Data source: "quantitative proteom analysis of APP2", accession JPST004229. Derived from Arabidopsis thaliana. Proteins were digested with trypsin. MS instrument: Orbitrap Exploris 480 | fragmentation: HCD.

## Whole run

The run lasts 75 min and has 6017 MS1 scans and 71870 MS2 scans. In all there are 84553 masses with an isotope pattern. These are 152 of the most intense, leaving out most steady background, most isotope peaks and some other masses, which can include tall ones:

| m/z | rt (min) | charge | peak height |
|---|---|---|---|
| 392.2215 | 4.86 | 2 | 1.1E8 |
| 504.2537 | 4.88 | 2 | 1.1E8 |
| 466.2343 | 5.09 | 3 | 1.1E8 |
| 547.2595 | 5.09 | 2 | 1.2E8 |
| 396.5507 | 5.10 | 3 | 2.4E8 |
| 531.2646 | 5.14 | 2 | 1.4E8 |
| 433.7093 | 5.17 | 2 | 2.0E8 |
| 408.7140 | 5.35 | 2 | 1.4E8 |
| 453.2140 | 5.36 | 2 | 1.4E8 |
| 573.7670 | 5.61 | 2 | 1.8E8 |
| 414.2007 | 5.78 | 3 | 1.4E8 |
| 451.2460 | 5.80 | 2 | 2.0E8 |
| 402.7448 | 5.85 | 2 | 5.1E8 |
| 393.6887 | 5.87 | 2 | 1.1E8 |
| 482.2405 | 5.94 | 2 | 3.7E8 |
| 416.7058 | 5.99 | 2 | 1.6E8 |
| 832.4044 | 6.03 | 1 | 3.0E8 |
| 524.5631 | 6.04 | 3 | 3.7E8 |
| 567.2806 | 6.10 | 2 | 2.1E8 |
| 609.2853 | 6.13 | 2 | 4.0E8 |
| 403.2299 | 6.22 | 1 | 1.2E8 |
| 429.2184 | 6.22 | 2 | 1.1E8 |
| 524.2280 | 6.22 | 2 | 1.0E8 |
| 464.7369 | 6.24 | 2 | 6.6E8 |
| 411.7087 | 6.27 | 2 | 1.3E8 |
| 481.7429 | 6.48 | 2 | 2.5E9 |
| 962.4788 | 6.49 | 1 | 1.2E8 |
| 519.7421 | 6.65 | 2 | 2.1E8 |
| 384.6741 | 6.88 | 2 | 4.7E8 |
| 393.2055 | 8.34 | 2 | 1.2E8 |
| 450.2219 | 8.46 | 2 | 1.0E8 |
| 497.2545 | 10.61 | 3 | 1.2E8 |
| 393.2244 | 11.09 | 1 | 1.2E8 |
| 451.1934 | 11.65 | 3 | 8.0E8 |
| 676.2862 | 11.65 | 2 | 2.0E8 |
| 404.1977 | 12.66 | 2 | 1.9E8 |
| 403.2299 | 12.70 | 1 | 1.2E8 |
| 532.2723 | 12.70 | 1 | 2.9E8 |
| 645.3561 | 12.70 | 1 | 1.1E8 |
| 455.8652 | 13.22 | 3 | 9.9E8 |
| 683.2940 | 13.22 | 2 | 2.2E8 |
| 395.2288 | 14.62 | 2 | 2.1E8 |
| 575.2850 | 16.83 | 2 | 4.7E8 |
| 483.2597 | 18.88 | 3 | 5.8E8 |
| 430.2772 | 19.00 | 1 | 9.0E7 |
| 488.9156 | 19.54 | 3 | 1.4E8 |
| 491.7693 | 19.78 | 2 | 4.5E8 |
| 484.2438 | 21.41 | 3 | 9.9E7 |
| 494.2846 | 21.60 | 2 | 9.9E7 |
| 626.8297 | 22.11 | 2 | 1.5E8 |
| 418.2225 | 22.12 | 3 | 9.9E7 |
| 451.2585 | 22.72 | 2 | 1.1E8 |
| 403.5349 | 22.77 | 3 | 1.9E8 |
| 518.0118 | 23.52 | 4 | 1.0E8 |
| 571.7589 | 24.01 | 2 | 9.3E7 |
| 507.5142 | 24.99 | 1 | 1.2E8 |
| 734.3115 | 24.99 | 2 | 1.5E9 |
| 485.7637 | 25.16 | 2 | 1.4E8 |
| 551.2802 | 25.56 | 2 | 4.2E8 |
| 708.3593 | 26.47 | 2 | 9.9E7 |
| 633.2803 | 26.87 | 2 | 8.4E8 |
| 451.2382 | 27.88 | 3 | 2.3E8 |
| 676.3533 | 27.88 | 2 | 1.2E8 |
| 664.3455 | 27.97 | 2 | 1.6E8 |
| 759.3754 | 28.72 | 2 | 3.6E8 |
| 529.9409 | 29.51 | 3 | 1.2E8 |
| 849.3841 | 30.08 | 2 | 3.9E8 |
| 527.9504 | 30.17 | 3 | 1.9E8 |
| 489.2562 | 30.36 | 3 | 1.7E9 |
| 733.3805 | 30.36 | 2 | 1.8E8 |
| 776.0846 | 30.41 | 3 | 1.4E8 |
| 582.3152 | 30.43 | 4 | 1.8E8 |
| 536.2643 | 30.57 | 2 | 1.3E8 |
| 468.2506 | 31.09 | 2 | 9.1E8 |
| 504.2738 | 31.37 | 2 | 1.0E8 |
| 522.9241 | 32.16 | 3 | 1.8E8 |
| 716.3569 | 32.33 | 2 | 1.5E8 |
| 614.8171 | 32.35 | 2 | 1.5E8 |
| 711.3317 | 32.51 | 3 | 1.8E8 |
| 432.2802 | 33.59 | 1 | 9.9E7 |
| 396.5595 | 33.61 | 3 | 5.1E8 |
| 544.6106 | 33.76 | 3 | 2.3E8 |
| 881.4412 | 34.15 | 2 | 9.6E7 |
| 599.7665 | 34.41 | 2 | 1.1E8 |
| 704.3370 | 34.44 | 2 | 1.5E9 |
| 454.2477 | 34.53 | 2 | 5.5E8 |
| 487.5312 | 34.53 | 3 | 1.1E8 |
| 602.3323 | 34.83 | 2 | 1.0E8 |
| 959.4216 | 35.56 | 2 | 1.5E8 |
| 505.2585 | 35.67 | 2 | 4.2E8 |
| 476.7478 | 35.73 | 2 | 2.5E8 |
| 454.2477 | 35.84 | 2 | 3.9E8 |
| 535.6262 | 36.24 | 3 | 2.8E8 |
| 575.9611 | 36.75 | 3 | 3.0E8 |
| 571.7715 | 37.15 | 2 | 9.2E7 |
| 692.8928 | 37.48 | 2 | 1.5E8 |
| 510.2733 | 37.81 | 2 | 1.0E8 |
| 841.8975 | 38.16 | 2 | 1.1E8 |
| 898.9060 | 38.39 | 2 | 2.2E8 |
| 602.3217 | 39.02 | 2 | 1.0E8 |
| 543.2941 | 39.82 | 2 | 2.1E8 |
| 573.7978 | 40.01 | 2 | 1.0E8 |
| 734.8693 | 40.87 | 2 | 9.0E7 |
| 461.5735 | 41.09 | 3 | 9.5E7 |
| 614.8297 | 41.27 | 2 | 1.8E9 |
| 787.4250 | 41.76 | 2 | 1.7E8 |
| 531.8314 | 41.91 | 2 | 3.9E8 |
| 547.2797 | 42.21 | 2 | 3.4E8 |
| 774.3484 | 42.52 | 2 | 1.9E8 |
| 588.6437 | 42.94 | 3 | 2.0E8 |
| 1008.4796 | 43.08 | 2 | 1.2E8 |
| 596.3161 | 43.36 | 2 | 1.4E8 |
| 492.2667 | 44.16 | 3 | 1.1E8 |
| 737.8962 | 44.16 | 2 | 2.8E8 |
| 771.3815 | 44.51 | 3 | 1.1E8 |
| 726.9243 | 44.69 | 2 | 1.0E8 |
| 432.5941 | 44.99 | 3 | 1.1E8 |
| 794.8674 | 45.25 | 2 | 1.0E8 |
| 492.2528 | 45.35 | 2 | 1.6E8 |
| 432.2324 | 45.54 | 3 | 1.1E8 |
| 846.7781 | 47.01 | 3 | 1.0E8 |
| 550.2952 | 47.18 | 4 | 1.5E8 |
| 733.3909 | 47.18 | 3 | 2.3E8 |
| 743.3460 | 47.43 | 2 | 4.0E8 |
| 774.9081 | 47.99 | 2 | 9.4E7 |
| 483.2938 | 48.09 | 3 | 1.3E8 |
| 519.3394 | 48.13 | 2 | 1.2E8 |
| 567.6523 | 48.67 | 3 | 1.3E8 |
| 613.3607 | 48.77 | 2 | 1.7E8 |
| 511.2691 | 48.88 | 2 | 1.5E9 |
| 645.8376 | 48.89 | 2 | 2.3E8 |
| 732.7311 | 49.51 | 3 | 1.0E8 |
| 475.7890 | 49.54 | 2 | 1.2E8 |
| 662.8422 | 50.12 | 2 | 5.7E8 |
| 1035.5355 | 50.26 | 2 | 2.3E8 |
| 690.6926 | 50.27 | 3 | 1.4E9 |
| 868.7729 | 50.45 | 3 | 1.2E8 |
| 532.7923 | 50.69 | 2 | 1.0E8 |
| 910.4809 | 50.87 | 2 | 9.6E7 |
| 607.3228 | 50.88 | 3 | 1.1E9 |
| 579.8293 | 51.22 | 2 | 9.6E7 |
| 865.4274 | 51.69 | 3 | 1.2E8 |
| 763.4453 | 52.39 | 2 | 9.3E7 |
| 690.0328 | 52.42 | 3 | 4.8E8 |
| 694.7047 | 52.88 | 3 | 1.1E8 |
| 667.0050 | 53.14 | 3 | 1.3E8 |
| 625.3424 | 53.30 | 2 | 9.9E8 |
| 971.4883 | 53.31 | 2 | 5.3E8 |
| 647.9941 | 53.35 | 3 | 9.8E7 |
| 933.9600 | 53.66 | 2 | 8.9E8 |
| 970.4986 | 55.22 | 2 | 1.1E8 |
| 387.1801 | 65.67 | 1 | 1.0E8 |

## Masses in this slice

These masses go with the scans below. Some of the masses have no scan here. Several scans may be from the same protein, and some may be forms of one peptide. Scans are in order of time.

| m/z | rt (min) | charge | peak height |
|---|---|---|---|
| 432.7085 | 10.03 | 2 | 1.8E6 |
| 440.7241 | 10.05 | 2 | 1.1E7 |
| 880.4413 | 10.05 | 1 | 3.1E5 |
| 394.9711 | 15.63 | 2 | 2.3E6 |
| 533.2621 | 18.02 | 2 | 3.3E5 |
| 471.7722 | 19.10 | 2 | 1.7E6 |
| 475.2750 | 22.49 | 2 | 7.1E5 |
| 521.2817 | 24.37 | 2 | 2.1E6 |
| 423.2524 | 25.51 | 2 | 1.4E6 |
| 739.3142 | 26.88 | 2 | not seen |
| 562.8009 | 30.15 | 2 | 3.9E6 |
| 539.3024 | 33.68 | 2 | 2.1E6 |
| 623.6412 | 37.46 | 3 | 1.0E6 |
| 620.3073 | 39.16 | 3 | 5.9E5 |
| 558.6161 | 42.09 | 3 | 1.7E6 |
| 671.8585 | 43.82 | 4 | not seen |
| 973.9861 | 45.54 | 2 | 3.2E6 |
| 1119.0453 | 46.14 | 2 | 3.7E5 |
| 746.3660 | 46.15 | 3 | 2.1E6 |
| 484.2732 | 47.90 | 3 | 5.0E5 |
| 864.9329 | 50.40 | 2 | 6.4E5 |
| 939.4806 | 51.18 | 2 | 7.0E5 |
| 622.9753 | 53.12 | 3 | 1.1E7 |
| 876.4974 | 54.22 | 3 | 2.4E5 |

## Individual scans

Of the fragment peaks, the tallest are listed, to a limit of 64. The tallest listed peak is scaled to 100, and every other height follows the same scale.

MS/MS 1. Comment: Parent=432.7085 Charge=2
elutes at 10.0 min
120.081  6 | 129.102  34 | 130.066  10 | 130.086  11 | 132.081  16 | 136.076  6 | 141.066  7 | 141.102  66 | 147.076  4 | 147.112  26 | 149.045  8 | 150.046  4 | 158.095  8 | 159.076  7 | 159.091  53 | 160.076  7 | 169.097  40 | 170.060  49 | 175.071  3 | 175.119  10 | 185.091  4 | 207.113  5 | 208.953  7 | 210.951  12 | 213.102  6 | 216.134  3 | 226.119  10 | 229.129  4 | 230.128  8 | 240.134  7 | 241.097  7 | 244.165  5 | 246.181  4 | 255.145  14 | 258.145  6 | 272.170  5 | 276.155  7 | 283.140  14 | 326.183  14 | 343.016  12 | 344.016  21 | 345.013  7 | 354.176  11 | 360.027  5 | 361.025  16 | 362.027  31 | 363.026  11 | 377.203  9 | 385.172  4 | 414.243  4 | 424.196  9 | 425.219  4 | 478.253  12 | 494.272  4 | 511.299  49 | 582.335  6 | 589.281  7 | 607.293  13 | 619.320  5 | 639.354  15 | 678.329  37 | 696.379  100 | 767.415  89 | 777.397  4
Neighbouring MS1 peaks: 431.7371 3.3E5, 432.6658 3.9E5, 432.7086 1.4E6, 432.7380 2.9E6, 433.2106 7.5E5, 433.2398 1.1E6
Marked peaks: 129.102 = y1-H2O; 130.086 = y1-NH3; 147.112 = y1; 159.091 = Imm-W; 230.128 = a2; 258.145 = y2-H2O; 276.155 = y2; 377.203 = y3; 424.196 = p-NH3++; 478.253 = y4; 589.281 = y5-H2O; 607.293 = y5; 678.329 = y6
Match: WAETTEK
Match confidence: high, 99%
Protein: Co-chaperone protein p23-1 (P23-1, Q8L7U4)

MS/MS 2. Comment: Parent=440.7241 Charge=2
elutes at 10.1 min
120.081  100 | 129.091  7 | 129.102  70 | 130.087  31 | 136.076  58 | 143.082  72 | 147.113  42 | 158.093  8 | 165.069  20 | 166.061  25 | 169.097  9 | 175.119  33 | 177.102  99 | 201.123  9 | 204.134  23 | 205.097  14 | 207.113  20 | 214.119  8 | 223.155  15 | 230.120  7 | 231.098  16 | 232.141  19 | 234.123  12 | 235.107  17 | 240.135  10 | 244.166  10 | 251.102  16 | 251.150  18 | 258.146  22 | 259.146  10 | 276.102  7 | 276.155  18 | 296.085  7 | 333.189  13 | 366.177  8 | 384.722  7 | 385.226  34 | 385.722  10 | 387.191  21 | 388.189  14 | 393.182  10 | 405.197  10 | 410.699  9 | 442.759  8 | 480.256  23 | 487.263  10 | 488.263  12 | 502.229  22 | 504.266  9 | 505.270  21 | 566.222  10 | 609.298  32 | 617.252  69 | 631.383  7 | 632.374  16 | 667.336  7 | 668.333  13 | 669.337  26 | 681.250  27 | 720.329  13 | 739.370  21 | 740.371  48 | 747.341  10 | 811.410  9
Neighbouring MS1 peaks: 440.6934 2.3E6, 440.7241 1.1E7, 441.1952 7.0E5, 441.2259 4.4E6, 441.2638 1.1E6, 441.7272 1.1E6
Marked peaks: 129.102 = y1-H2O; 130.087 = y1-NH3; 136.076 = Imm-Y; 143.082 = b2; 147.113 = y1; 214.119 = b3; 258.146 = y2-H2O; 276.155 = y2; 387.191 = y3-H2O; 405.197 = y3; 504.266 = y4
Match: AAAYVEEK
Match confidence: high, 99%
Protein: Protein COLD-REGULATED 15A, chloroplastic (COR15A, Q42512)

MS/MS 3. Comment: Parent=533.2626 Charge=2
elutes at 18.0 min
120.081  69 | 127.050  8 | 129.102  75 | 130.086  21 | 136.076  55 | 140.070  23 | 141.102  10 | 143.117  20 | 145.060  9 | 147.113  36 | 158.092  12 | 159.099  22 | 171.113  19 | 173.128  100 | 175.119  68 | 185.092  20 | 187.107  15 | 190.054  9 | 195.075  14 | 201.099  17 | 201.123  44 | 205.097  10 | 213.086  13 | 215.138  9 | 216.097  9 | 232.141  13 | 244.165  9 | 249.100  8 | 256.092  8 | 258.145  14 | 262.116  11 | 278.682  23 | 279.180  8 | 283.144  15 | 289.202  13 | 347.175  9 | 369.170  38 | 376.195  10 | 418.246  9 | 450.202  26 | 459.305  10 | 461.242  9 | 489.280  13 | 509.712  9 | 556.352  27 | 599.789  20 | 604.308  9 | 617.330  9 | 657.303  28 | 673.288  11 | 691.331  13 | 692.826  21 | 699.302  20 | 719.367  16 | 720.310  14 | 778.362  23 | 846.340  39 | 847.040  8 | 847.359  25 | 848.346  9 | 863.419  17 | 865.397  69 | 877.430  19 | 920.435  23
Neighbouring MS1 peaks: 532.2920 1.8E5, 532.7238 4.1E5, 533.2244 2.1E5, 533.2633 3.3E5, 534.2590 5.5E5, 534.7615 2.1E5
Marked peaks: 158.092 = y1-NH3; 173.128 = a2; 175.119 = y1; 201.123 = b2; 604.308 = y6; 691.331 = y7; 778.362 = y8; 865.397 = y9
Match: LSSSSSSSPAR
Match confidence: high, 99%
Protein: Uncharacterized protein (AXX17_At4g24120, A0A178V094)
Likely also present: FGGSSVASAER (2+), giving 205.097 = b2; 262.116 = b3; 719.367 = y7; 863.419 = y9; 920.435 = y10

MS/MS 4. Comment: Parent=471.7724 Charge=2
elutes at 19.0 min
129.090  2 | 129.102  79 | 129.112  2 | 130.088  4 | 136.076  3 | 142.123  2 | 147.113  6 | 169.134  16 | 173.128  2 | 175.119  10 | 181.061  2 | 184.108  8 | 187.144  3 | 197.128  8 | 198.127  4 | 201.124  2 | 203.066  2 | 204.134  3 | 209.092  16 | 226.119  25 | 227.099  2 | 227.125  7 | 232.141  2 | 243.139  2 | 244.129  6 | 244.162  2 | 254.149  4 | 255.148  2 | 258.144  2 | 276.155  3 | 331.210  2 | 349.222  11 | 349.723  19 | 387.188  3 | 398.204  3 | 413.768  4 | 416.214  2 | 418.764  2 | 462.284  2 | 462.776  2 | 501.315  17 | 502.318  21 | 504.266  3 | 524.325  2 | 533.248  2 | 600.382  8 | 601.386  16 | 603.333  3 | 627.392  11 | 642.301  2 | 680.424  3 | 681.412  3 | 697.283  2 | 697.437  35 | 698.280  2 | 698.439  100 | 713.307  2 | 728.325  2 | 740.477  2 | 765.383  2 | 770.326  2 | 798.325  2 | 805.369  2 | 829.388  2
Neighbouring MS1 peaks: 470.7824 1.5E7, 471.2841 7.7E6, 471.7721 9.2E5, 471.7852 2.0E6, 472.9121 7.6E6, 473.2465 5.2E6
Marked peaks: no assignments
Match: none found

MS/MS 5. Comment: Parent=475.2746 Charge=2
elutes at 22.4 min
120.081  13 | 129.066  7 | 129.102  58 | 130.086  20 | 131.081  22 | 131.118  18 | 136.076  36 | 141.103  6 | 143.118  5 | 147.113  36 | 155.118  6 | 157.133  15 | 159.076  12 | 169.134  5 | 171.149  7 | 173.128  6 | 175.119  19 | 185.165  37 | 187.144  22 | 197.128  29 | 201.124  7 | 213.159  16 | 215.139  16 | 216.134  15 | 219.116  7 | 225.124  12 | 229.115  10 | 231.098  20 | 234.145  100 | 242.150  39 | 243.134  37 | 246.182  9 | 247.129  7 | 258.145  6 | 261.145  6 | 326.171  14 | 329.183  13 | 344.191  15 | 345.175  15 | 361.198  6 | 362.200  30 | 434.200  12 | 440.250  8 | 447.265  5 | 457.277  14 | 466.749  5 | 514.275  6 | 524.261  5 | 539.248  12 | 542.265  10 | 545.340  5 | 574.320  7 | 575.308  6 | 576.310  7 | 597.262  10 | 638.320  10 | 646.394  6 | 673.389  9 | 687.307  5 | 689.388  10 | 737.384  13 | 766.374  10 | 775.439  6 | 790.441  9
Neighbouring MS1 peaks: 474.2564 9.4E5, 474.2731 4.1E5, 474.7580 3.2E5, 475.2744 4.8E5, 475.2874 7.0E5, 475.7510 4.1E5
Marked peaks: 129.102 = y1-H2O; 130.086 = y1-NH3; 147.113 = y1; 185.165 = a2; 213.159 = b2; 216.134 = y2-H2O; 234.145 = y2; 258.145 = int(VSA); 539.248 = y5; 574.320 = y6-CH4SO; 638.320 = y6; 673.389 = y7-CH4SO; 737.384 = y7
Match: LVVVSAM(ox)SK
Match confidence: high, 98%
Protein: Bifunctional aspartokinase/homoserine dehydrogenase 1, chloroplastic (AKHSDH1, Q9SA18) (or a close relative)

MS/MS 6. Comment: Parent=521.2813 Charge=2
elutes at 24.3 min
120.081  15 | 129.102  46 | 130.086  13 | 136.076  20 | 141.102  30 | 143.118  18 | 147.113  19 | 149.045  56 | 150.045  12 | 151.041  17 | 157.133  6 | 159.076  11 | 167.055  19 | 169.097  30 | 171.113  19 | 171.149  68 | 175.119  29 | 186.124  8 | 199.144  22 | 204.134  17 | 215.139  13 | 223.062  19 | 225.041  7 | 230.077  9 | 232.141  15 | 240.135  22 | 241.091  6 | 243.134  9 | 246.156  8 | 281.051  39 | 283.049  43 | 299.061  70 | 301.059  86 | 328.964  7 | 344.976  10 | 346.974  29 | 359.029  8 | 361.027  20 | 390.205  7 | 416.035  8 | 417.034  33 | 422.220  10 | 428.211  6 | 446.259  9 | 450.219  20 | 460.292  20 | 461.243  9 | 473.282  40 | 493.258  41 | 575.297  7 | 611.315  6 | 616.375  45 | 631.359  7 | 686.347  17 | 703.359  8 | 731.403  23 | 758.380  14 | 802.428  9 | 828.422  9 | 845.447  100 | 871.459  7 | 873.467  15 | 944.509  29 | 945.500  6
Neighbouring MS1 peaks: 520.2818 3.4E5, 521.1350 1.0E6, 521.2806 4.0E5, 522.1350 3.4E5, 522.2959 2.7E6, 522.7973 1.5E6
Marked peaks: 129.102 = y1-H2O; 130.086 = y1-NH3; 141.102 = a2; 147.113 = y1; 169.097 = b2; 186.124 = y2-H2O; 204.134 = y2; 240.135 = b3; 446.259 = y4; 575.297 = y5; 703.359 = y6; 802.428 = y7; 873.467 = y8; 944.509 = y9
Match: PAAVQELEGK
Match confidence: high, 99%
Protein: Glutathione S-transferase F8, chloroplastic (GSTF8, Q96266)

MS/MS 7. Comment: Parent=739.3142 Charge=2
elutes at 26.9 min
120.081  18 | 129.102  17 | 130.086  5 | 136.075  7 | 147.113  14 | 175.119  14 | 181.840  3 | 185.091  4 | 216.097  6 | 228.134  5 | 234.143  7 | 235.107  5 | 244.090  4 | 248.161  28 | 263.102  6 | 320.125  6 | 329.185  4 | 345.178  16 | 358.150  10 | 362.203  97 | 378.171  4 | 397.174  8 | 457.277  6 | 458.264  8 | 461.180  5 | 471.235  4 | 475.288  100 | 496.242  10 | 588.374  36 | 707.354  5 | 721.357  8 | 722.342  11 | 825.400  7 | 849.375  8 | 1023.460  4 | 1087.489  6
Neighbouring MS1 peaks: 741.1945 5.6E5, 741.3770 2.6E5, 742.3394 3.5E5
Marked peaks: 120.081 = Imm-F; 129.102 = y1-H2O; 130.086 = y1-NH3; 147.113 = y1; 234.143 = y2; 235.107 = a2; 263.102 = b2; 320.125 = b3; 397.174 = y3; 496.242 = y4; 825.400 = y7; 1023.460 = y9-CH4SO
Match: FDGADM(ox)TEVVM(diox)SK
Match confidence: fairly high, 90%
Protein: Thylakoid lumenal 17.4 kDa protein, chloroplastic (TL17, P81760)

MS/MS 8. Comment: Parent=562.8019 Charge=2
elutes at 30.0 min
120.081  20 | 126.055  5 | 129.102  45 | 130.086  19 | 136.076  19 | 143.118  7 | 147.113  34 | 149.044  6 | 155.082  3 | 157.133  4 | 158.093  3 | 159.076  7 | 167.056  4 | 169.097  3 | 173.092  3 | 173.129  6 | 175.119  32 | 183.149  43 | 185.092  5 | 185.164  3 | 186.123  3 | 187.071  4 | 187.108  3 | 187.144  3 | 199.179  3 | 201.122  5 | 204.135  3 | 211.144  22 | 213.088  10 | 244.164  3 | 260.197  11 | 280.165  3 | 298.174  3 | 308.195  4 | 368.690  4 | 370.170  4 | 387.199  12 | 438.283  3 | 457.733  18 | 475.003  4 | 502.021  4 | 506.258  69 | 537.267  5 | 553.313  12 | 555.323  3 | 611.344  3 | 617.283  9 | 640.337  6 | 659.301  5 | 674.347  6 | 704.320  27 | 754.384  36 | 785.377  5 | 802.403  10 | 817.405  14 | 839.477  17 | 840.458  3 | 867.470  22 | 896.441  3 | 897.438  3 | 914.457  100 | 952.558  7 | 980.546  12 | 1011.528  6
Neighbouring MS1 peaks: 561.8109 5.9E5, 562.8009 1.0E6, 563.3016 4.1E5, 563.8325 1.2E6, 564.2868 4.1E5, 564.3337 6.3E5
Marked peaks: 158.093 = y1-NH3; 173.129 = int(LS-CO); 175.119 = y1; 183.149 = a2; 185.092 = int(PD-CO); 201.122 = int(LS); 211.144 = b2; 213.088 = int(PD); 280.165 = int(PLS-H2O); 298.174 = int(PLS); 308.195 = b3; 370.170 = y3-NH3; 387.199 = y3; 457.733 = y8++; 506.258 = y9++; 617.283 = y5; 704.320 = y6; 817.405 = y7; 896.441 = y8-H2O; 897.438 = y8-NH3; 914.457 = y8
Match: LPPLSTEPDR
Match confidence: high, 99%
Protein: Thylakoid lumenal 17.4 kDa protein, chloroplastic (TL17, P81760)

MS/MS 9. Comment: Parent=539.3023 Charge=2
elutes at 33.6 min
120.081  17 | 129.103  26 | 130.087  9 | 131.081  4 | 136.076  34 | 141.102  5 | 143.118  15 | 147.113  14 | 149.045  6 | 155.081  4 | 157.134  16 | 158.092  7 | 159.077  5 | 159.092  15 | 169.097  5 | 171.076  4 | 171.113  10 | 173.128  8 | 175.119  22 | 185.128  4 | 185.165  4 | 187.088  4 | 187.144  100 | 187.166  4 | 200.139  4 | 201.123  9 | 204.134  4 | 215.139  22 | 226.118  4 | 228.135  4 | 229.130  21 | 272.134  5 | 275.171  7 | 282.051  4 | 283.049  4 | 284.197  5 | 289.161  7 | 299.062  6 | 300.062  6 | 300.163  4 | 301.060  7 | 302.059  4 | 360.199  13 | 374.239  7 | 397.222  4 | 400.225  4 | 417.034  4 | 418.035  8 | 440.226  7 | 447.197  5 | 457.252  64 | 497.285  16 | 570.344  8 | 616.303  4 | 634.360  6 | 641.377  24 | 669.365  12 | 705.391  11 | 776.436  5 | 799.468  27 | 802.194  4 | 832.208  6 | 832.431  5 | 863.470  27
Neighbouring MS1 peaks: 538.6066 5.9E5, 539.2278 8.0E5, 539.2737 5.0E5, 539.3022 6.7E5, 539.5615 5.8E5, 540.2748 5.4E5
Marked peaks: 129.103 = y1-H2O; 130.087 = y1-NH3; 147.113 = y1; 187.144 = a2; 200.139 = y2-H2O; 201.123 = y2-NH3; 215.139 = b2; 228.135 = int(VGA); 275.171 = y3; 374.239 = y4; 634.360 = y6; 705.391 = y7; 776.436 = y8; 799.468 = y9-CH4SO; 863.470 = y9
Match: TLSAALM(ox)VGAK
Match confidence: high, 99%
Protein: Thylakoid lumenal 17.4 kDa protein, chloroplastic (TL17, P81760)

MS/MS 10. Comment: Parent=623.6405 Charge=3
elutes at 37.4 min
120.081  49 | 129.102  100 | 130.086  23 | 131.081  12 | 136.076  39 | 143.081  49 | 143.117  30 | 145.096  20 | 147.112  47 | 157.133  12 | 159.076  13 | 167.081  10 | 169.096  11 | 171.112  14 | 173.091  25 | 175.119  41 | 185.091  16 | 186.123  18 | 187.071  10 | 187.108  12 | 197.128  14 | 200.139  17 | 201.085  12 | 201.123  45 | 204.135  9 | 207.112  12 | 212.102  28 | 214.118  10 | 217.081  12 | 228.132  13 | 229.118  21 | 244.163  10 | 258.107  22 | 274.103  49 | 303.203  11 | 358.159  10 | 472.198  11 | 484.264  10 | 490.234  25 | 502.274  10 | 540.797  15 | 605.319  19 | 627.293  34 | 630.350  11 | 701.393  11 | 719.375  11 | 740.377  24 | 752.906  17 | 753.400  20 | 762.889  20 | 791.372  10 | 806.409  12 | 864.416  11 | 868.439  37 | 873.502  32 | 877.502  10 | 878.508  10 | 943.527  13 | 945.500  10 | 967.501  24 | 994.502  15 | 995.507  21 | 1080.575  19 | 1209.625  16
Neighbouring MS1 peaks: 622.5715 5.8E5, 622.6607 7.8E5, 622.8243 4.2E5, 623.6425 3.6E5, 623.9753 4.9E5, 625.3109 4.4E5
Marked peaks: 143.081 = b2; 175.119 = y1; 258.107 = b3; 274.103 = int(ADS); 358.159 = int(DLE); 490.234 = y5; 540.797 = y10++; 605.319 = y11++; 627.293 = y6; 719.375 = y13++; 740.377 = y7; 762.889 = y14++; 806.409 = y15++; 868.439 = y8; 967.501 = y9; 1080.575 = y10; 1209.625 = y11
Match: AADSSDLELVQLHGNGSR
Match confidence: high, 99%
Protein: N-(5'-phosphoribosyl)anthranilate isomerase 1, chloroplastic (PAI1, Q42440) (or a close relative)

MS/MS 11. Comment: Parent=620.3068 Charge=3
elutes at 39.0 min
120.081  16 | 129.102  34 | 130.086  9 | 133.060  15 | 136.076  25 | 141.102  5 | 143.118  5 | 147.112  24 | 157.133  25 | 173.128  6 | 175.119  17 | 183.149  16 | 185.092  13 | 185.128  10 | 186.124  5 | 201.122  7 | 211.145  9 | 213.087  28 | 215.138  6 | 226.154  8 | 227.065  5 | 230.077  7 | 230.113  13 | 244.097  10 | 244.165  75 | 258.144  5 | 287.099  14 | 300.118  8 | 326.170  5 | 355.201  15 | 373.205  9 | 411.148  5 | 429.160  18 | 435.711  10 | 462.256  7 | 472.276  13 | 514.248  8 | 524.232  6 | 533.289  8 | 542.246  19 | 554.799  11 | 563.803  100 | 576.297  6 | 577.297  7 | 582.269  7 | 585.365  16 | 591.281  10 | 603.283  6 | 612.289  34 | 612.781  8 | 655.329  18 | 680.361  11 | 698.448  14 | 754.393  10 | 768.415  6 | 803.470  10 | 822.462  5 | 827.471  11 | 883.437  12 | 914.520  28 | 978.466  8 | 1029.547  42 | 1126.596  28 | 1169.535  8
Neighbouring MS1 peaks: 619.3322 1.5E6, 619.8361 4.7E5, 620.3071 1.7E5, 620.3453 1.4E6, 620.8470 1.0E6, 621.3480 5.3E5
Marked peaks: 129.102 = y1-H2O; 130.086 = y1-NH3; 136.076 = Imm-Y; 147.112 = y1; 157.133 = a2; 185.128 = b2; 258.144 = y2-H2O; 577.297 = b5; 1169.535 = y10
Match: AITQYLAEEYSEKGEK
Match confidence: fairly high, 90%
Protein: Glutathione S-transferase F8, chloroplastic (GSTF8, Q96266)
Likely also present: IPDSEIIVEPK (2+), giving 211.145 = b2; 244.165 = y2; 326.170 = b3; 373.205 = y3; 472.276 = y4; 542.246 = b5; 655.329 = b6; 698.448 = y6; 768.415 = b7; 914.520 = y8; 1029.547 = y9; 1126.596 = y10

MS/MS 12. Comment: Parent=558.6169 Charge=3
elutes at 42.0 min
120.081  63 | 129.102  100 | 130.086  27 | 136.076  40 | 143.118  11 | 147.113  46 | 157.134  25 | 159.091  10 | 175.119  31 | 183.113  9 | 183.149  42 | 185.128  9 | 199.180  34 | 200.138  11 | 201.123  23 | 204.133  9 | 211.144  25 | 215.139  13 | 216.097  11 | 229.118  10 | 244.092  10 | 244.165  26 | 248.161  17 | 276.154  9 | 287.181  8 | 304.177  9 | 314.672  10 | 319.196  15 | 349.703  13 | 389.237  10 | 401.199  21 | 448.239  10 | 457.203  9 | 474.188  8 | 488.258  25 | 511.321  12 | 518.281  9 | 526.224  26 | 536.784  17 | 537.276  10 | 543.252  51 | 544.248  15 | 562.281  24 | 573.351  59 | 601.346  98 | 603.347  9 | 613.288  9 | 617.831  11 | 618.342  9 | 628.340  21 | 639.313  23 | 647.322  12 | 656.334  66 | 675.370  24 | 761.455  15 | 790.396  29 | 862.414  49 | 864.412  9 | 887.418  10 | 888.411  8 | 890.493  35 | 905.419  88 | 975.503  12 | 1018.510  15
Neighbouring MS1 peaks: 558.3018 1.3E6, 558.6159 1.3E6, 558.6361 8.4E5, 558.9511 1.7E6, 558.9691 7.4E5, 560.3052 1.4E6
Marked peaks: 120.081 = b3-H2O++; 129.102 = y1-H2O; 130.086 = y1-NH3; 147.113 = y1; 183.113 = b2-NH3; 200.138 = b2; 248.161 = y2; 319.196 = y3; 448.239 = y4; 526.224 = b6-NH3; 543.252 = b6; 562.281 = y5; 628.340 = a7; 639.313 = b7-NH3; 656.334 = b7; 675.370 = y6; 790.396 = y7; 887.418 = y8-H2O; 905.419 = y8; 1018.510 = y9
Match: AKGDGNILDDLNEATK
Match confidence: high, 99%
Protein: Protein COLD-REGULATED 15A, chloroplastic (COR15A, Q42512)

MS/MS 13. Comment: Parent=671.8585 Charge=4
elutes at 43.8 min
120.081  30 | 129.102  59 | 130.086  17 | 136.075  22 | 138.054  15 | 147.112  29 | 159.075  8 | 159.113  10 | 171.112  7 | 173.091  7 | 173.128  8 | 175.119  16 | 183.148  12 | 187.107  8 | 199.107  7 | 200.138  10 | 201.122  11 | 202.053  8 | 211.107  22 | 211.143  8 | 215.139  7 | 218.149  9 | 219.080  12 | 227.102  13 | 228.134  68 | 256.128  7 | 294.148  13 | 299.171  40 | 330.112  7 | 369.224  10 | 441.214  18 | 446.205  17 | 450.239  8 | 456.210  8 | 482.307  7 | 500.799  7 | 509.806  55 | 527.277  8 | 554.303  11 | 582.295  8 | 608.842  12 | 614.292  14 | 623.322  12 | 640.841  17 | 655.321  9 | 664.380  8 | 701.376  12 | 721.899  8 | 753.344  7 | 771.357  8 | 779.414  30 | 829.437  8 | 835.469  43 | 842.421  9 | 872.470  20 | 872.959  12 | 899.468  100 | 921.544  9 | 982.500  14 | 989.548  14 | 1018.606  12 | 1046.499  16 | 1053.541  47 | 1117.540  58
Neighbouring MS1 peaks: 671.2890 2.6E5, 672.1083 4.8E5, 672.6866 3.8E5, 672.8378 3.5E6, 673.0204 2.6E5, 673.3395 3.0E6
Marked peaks: 129.102 = y1-H2O; 130.086 = y1-NH3; 147.112 = y1; 159.075 = b2; 200.138 = y2-H2O; 201.122 = y2-NH3; 218.149 = y2; 664.380 = y13++; 721.899 = y14++; 779.414 = y15++; 842.421 = b8; 872.470 = y17++
Match: TGDEKPITVSVDDGIRPNTTLSGLAK
Match confidence: fairly high, 90%
Protein: 3-ketoacyl-CoA thiolase 1, peroxisomal (KAT1, Q8LF48)
Likely also present: VQAM(ox)PTFIFM(ox)K (2+), giving 228.134 = b2; 294.148 = y2; 299.171 = b3; 441.214 = y3; 446.205 = b4; 899.468 = y7; 1046.499 = y8; 1117.540 = y9

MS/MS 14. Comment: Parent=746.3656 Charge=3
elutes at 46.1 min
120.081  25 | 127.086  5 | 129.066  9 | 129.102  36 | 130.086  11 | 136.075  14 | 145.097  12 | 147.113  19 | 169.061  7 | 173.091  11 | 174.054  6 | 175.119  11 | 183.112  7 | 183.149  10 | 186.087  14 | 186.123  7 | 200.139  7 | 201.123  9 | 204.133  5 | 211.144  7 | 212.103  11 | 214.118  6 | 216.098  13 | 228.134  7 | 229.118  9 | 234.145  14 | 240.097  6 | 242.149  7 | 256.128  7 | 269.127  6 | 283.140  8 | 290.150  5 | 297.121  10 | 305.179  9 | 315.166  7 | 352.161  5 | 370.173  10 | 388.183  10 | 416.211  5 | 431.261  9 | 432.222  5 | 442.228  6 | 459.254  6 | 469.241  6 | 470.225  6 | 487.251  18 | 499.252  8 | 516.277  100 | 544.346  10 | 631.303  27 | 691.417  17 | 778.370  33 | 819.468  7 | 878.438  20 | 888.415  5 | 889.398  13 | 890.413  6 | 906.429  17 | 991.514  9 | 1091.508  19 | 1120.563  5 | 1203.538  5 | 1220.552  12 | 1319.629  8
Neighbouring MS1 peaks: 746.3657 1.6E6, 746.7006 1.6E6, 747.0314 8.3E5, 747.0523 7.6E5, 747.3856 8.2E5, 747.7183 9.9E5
Marked peaks: 120.081 = Imm-F; 129.102 = y1-H2O; 130.086 = y1-NH3; 145.097 = a2; 147.113 = y1; 173.091 = b2; 186.087 = int(GQ); 186.123 = int(NV-CO); 200.139 = int(QV-CO); 201.123 = int(VE-CO); 212.103 = int(PN); 214.118 = int(NV); 216.098 = int(TN); 228.134 = int(QV); 229.118 = int(VE); 234.145 = y2; 242.149 = int(LQ); 256.128 = b3-H2O; 283.140 = int(PNA); 290.150 = int(VW(kyn)); 305.179 = y3; 315.166 = int(TNV); 370.173 = b4-H2O; 388.183 = b4; 416.211 = int(TTNV); 432.222 = int(W(kyn)LQ); 459.254 = a5; 469.241 = b5-H2O; 470.225 = b5-NH3; 487.251 = b5; 499.252 = y5-NH3; 516.277 = y5; 631.303 = y6; 778.370 = y7; 888.415 = y8-H2O; 889.398 = y8-NH3; 906.429 = y8; 1091.508 = y10; 1220.552 = y11; 1319.629 = y12
Match: ATTNVW(kyn)LQVEGQQFDPNASK
Match confidence: fairly high, 85%
Protein: Glutathione S-transferase F8, chloroplastic (GSTF8, Q96266)

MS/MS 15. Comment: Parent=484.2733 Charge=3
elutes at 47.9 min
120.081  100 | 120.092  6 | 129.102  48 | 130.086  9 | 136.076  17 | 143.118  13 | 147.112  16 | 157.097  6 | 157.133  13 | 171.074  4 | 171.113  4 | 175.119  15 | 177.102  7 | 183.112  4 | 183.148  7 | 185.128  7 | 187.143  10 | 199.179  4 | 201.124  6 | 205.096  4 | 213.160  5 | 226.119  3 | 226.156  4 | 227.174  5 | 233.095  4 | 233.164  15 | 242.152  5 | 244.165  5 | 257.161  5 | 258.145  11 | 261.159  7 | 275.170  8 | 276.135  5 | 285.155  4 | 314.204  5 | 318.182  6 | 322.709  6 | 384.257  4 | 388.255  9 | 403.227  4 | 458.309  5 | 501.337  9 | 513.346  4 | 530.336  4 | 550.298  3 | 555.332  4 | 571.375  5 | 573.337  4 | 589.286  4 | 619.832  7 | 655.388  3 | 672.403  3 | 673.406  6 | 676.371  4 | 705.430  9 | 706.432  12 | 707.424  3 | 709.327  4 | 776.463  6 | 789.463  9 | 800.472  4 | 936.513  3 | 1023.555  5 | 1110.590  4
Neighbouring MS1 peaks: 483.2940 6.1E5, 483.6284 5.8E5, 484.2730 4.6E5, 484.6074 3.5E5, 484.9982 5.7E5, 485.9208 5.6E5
Marked peaks: 120.081 = Imm-F; 129.102 = y1-H2O; 130.086 = y1-NH3; 147.112 = y1; 157.133 = a2; 185.128 = b2; 226.156 = y2-H2O; 242.152 = b3; 244.165 = y2; 513.346 = y4; 789.463 = y6; 936.513 = y7; 1023.555 = y8; 1110.590 = y9
Match: LAGVSSFFELRPK
Match confidence: high, 99%
Protein: Phenylalanine ammonia-lyase 3 (PAL3, P45725)
Likely also present: FLKPSVAGFLLQK (3+), giving 261.159 = b2; 275.170 = y2; 388.255 = y3; 501.337 = y4; 573.337 = b5; 672.403 = b6; 705.430 = y6; 776.463 = y7

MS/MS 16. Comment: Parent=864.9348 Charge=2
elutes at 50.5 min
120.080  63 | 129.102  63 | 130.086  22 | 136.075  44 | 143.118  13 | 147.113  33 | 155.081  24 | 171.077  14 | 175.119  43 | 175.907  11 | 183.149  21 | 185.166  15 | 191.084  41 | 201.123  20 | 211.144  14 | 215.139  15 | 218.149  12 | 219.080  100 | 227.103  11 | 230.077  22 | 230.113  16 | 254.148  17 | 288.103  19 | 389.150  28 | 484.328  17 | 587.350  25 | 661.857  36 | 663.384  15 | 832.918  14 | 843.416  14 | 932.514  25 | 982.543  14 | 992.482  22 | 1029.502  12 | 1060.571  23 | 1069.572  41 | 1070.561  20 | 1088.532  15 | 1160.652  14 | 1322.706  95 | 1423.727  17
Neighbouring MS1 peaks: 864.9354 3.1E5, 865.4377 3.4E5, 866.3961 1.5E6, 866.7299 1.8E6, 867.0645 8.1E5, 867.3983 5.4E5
Marked peaks: 120.080 = Imm-F; 129.102 = y1-H2O; 130.086 = y1-NH3; 147.113 = y1; 155.081 = b2-CH4SO; 191.084 = a2; 201.123 = y2-NH3; 218.149 = y2; 219.080 = b2; 254.148 = int(PGV); 288.103 = b3-H2O; 389.150 = b4-H2O; 661.857 = y13++; 663.384 = y6; 982.543 = y9; 1069.572 = y10; 1322.706 = y13
Match: M(ox)ASTPGVSATFFNALAK
Match confidence: fairly high, 90%
Protein: Bifunctional aspartokinase/homoserine dehydrogenase 1, chloroplastic (AKHSDH1, Q9SA18)

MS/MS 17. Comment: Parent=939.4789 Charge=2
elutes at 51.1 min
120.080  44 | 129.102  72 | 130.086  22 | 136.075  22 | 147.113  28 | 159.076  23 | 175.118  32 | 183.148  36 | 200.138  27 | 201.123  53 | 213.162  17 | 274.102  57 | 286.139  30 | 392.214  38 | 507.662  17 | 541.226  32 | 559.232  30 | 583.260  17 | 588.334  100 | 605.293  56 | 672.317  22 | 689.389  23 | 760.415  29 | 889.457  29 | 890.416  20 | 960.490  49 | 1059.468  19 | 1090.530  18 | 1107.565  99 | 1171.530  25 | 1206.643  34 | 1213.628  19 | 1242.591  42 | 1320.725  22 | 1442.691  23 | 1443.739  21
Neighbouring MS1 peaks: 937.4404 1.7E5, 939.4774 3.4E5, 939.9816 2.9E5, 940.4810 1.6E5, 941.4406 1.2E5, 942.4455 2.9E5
Marked peaks: 120.080 = Imm-F; 129.102 = y1-H2O; 130.086 = y1-NH3; 147.113 = y1; 159.076 = b2; 274.102 = b3; 286.139 = int(DLG); 392.214 = y4; 541.226 = b6-H2O; 559.232 = b6; 588.334 = y6; 672.317 = b7; 689.389 = y7; 760.415 = y8; 889.457 = y9; 960.490 = y10; 1090.530 = y11-NH3; 1107.565 = y11; 1206.643 = y12
Match: SADLGDLVFAEATPVSTGK
Match confidence: high, 99%
Protein: 1,4-dihydroxy-2-naphthoyl-CoA thioesterase 1 (DHNAT1, Q9SX65)

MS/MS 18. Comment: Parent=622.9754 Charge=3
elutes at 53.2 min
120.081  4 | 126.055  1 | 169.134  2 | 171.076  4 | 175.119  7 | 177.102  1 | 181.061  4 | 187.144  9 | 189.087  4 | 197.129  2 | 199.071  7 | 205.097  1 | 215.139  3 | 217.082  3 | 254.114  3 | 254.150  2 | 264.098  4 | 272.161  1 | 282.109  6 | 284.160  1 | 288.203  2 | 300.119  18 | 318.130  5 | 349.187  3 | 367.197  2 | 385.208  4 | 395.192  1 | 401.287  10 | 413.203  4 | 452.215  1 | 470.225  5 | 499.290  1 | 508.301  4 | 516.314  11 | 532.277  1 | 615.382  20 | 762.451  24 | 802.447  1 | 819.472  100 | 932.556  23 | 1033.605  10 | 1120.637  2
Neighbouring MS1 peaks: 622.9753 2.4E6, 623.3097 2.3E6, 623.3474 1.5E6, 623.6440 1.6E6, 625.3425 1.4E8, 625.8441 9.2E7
Marked peaks: no assignments
Match: no confident match

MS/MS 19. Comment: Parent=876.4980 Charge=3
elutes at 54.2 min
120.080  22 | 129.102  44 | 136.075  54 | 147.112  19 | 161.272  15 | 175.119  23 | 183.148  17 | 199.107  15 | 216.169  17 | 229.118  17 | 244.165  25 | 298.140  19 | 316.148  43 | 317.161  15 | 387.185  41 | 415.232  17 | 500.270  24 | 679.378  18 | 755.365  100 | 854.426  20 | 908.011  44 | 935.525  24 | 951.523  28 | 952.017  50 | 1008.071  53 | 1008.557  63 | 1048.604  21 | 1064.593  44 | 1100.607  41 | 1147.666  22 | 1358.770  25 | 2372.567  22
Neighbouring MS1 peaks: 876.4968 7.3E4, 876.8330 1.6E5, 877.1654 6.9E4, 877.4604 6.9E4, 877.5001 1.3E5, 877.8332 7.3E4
Marked peaks: 129.102 = y1-H2O; 147.112 = y1; 229.118 = b2; 244.165 = y2; 298.140 = b3-H2O; 316.148 = b3; 387.185 = int(DSLA); 415.232 = y4; 500.270 = b5; 755.365 = y7; 854.426 = y8; 908.011 = y17++; 951.523 = y18++; 952.017 = y18++ 13C; 1008.071 = y19++; 1064.593 = y20++; 1147.666 = y22-H2O++
Match: IDSLAIISPGRPDIVLLVPENGNPK
Match confidence: fairly high, 90%
Protein: Rho GDP-dissociation inhibitor 1 (GDI1, Q9SFC6)

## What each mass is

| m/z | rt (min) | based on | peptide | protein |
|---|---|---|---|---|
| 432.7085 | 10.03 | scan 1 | WAETTEK | P23-1 |
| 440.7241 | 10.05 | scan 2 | AAAYVEEK | COR15A |
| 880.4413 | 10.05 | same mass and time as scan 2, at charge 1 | AAAYVEEK | COR15A |
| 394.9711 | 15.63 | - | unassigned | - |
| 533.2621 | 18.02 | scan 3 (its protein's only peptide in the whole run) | LSSSSSSSPAR | Uncharacterized protein (A0A178V094) (rests on one peptide) |
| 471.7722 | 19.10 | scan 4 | unassigned | - |
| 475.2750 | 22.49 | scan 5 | LVVVSAM(ox)SK | AKHSDH1 (or a close relative) |
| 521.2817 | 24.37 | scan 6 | PAAVQELEGK | GSTF8 |
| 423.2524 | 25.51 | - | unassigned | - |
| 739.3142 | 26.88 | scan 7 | FDGADM(ox)TEVVM(diox)SK | TL17 |
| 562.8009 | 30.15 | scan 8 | LPPLSTEPDR | TL17 |
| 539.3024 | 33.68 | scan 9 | TLSAALM(ox)VGAK | TL17 |
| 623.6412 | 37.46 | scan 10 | AADSSDLELVQLHGNGSR | PAI1 (or a close relative) |
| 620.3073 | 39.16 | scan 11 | AITQYLAEEYSEKGEK | GSTF8 |
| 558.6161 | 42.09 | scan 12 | AKGDGNILDDLNEATK | COR15A |
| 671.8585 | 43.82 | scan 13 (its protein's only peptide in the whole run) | TGDEKPITVSVDDGIRPNTTLSGLAK | KAT1 (rests on one peptide) |
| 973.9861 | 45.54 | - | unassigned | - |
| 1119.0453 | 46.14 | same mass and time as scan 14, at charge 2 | ATTNVW(kyn)LQVEGQQFDPNASK | GSTF8 |
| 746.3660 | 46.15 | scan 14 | ATTNVW(kyn)LQVEGQQFDPNASK | GSTF8 |
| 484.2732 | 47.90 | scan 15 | LAGVSSFFELRPK | PAL3 |
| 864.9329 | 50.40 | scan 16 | M(ox)ASTPGVSATFFNALAK | AKHSDH1 |
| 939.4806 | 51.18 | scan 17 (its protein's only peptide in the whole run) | SADLGDLVFAEATPVSTGK | DHNAT1 (rests on one peptide) |
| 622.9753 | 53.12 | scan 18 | unassigned | - |
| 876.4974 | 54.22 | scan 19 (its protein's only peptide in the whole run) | IDSLAIISPGRPDIVLLVPENGNPK | GDI1 (rests on one peptide) |

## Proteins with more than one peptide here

- Scans 2 and 12: 2 peptides of Protein COLD-REGULATED 15A, chloroplastic (COR15A, Q42512). These scans cover residues 51-66 and 108-115 of its 139 residues.
- Scans 5 and 16: 2 peptides of Bifunctional aspartokinase/homoserine dehydrogenase 1, chloroplastic (AKHSDH1, Q9SA18). These scans cover residues 116-124 and 493-509 of its 911 residues. 1 of the peptides could also come from a close relative.
- Scans 6, 11 and 14: 3 peptides of Glutathione S-transferase F8, chloroplastic (GSTF8, Q96266). These scans cover residues 118-133, 144-163 and 180-189 of its 263 residues.
- Scans 7, 8 and 9: 3 peptides of Thylakoid lumenal 17.4 kDa protein, chloroplastic (TL17, P81760). These scans cover residues 82-91 and 130-153 of its 236 residues.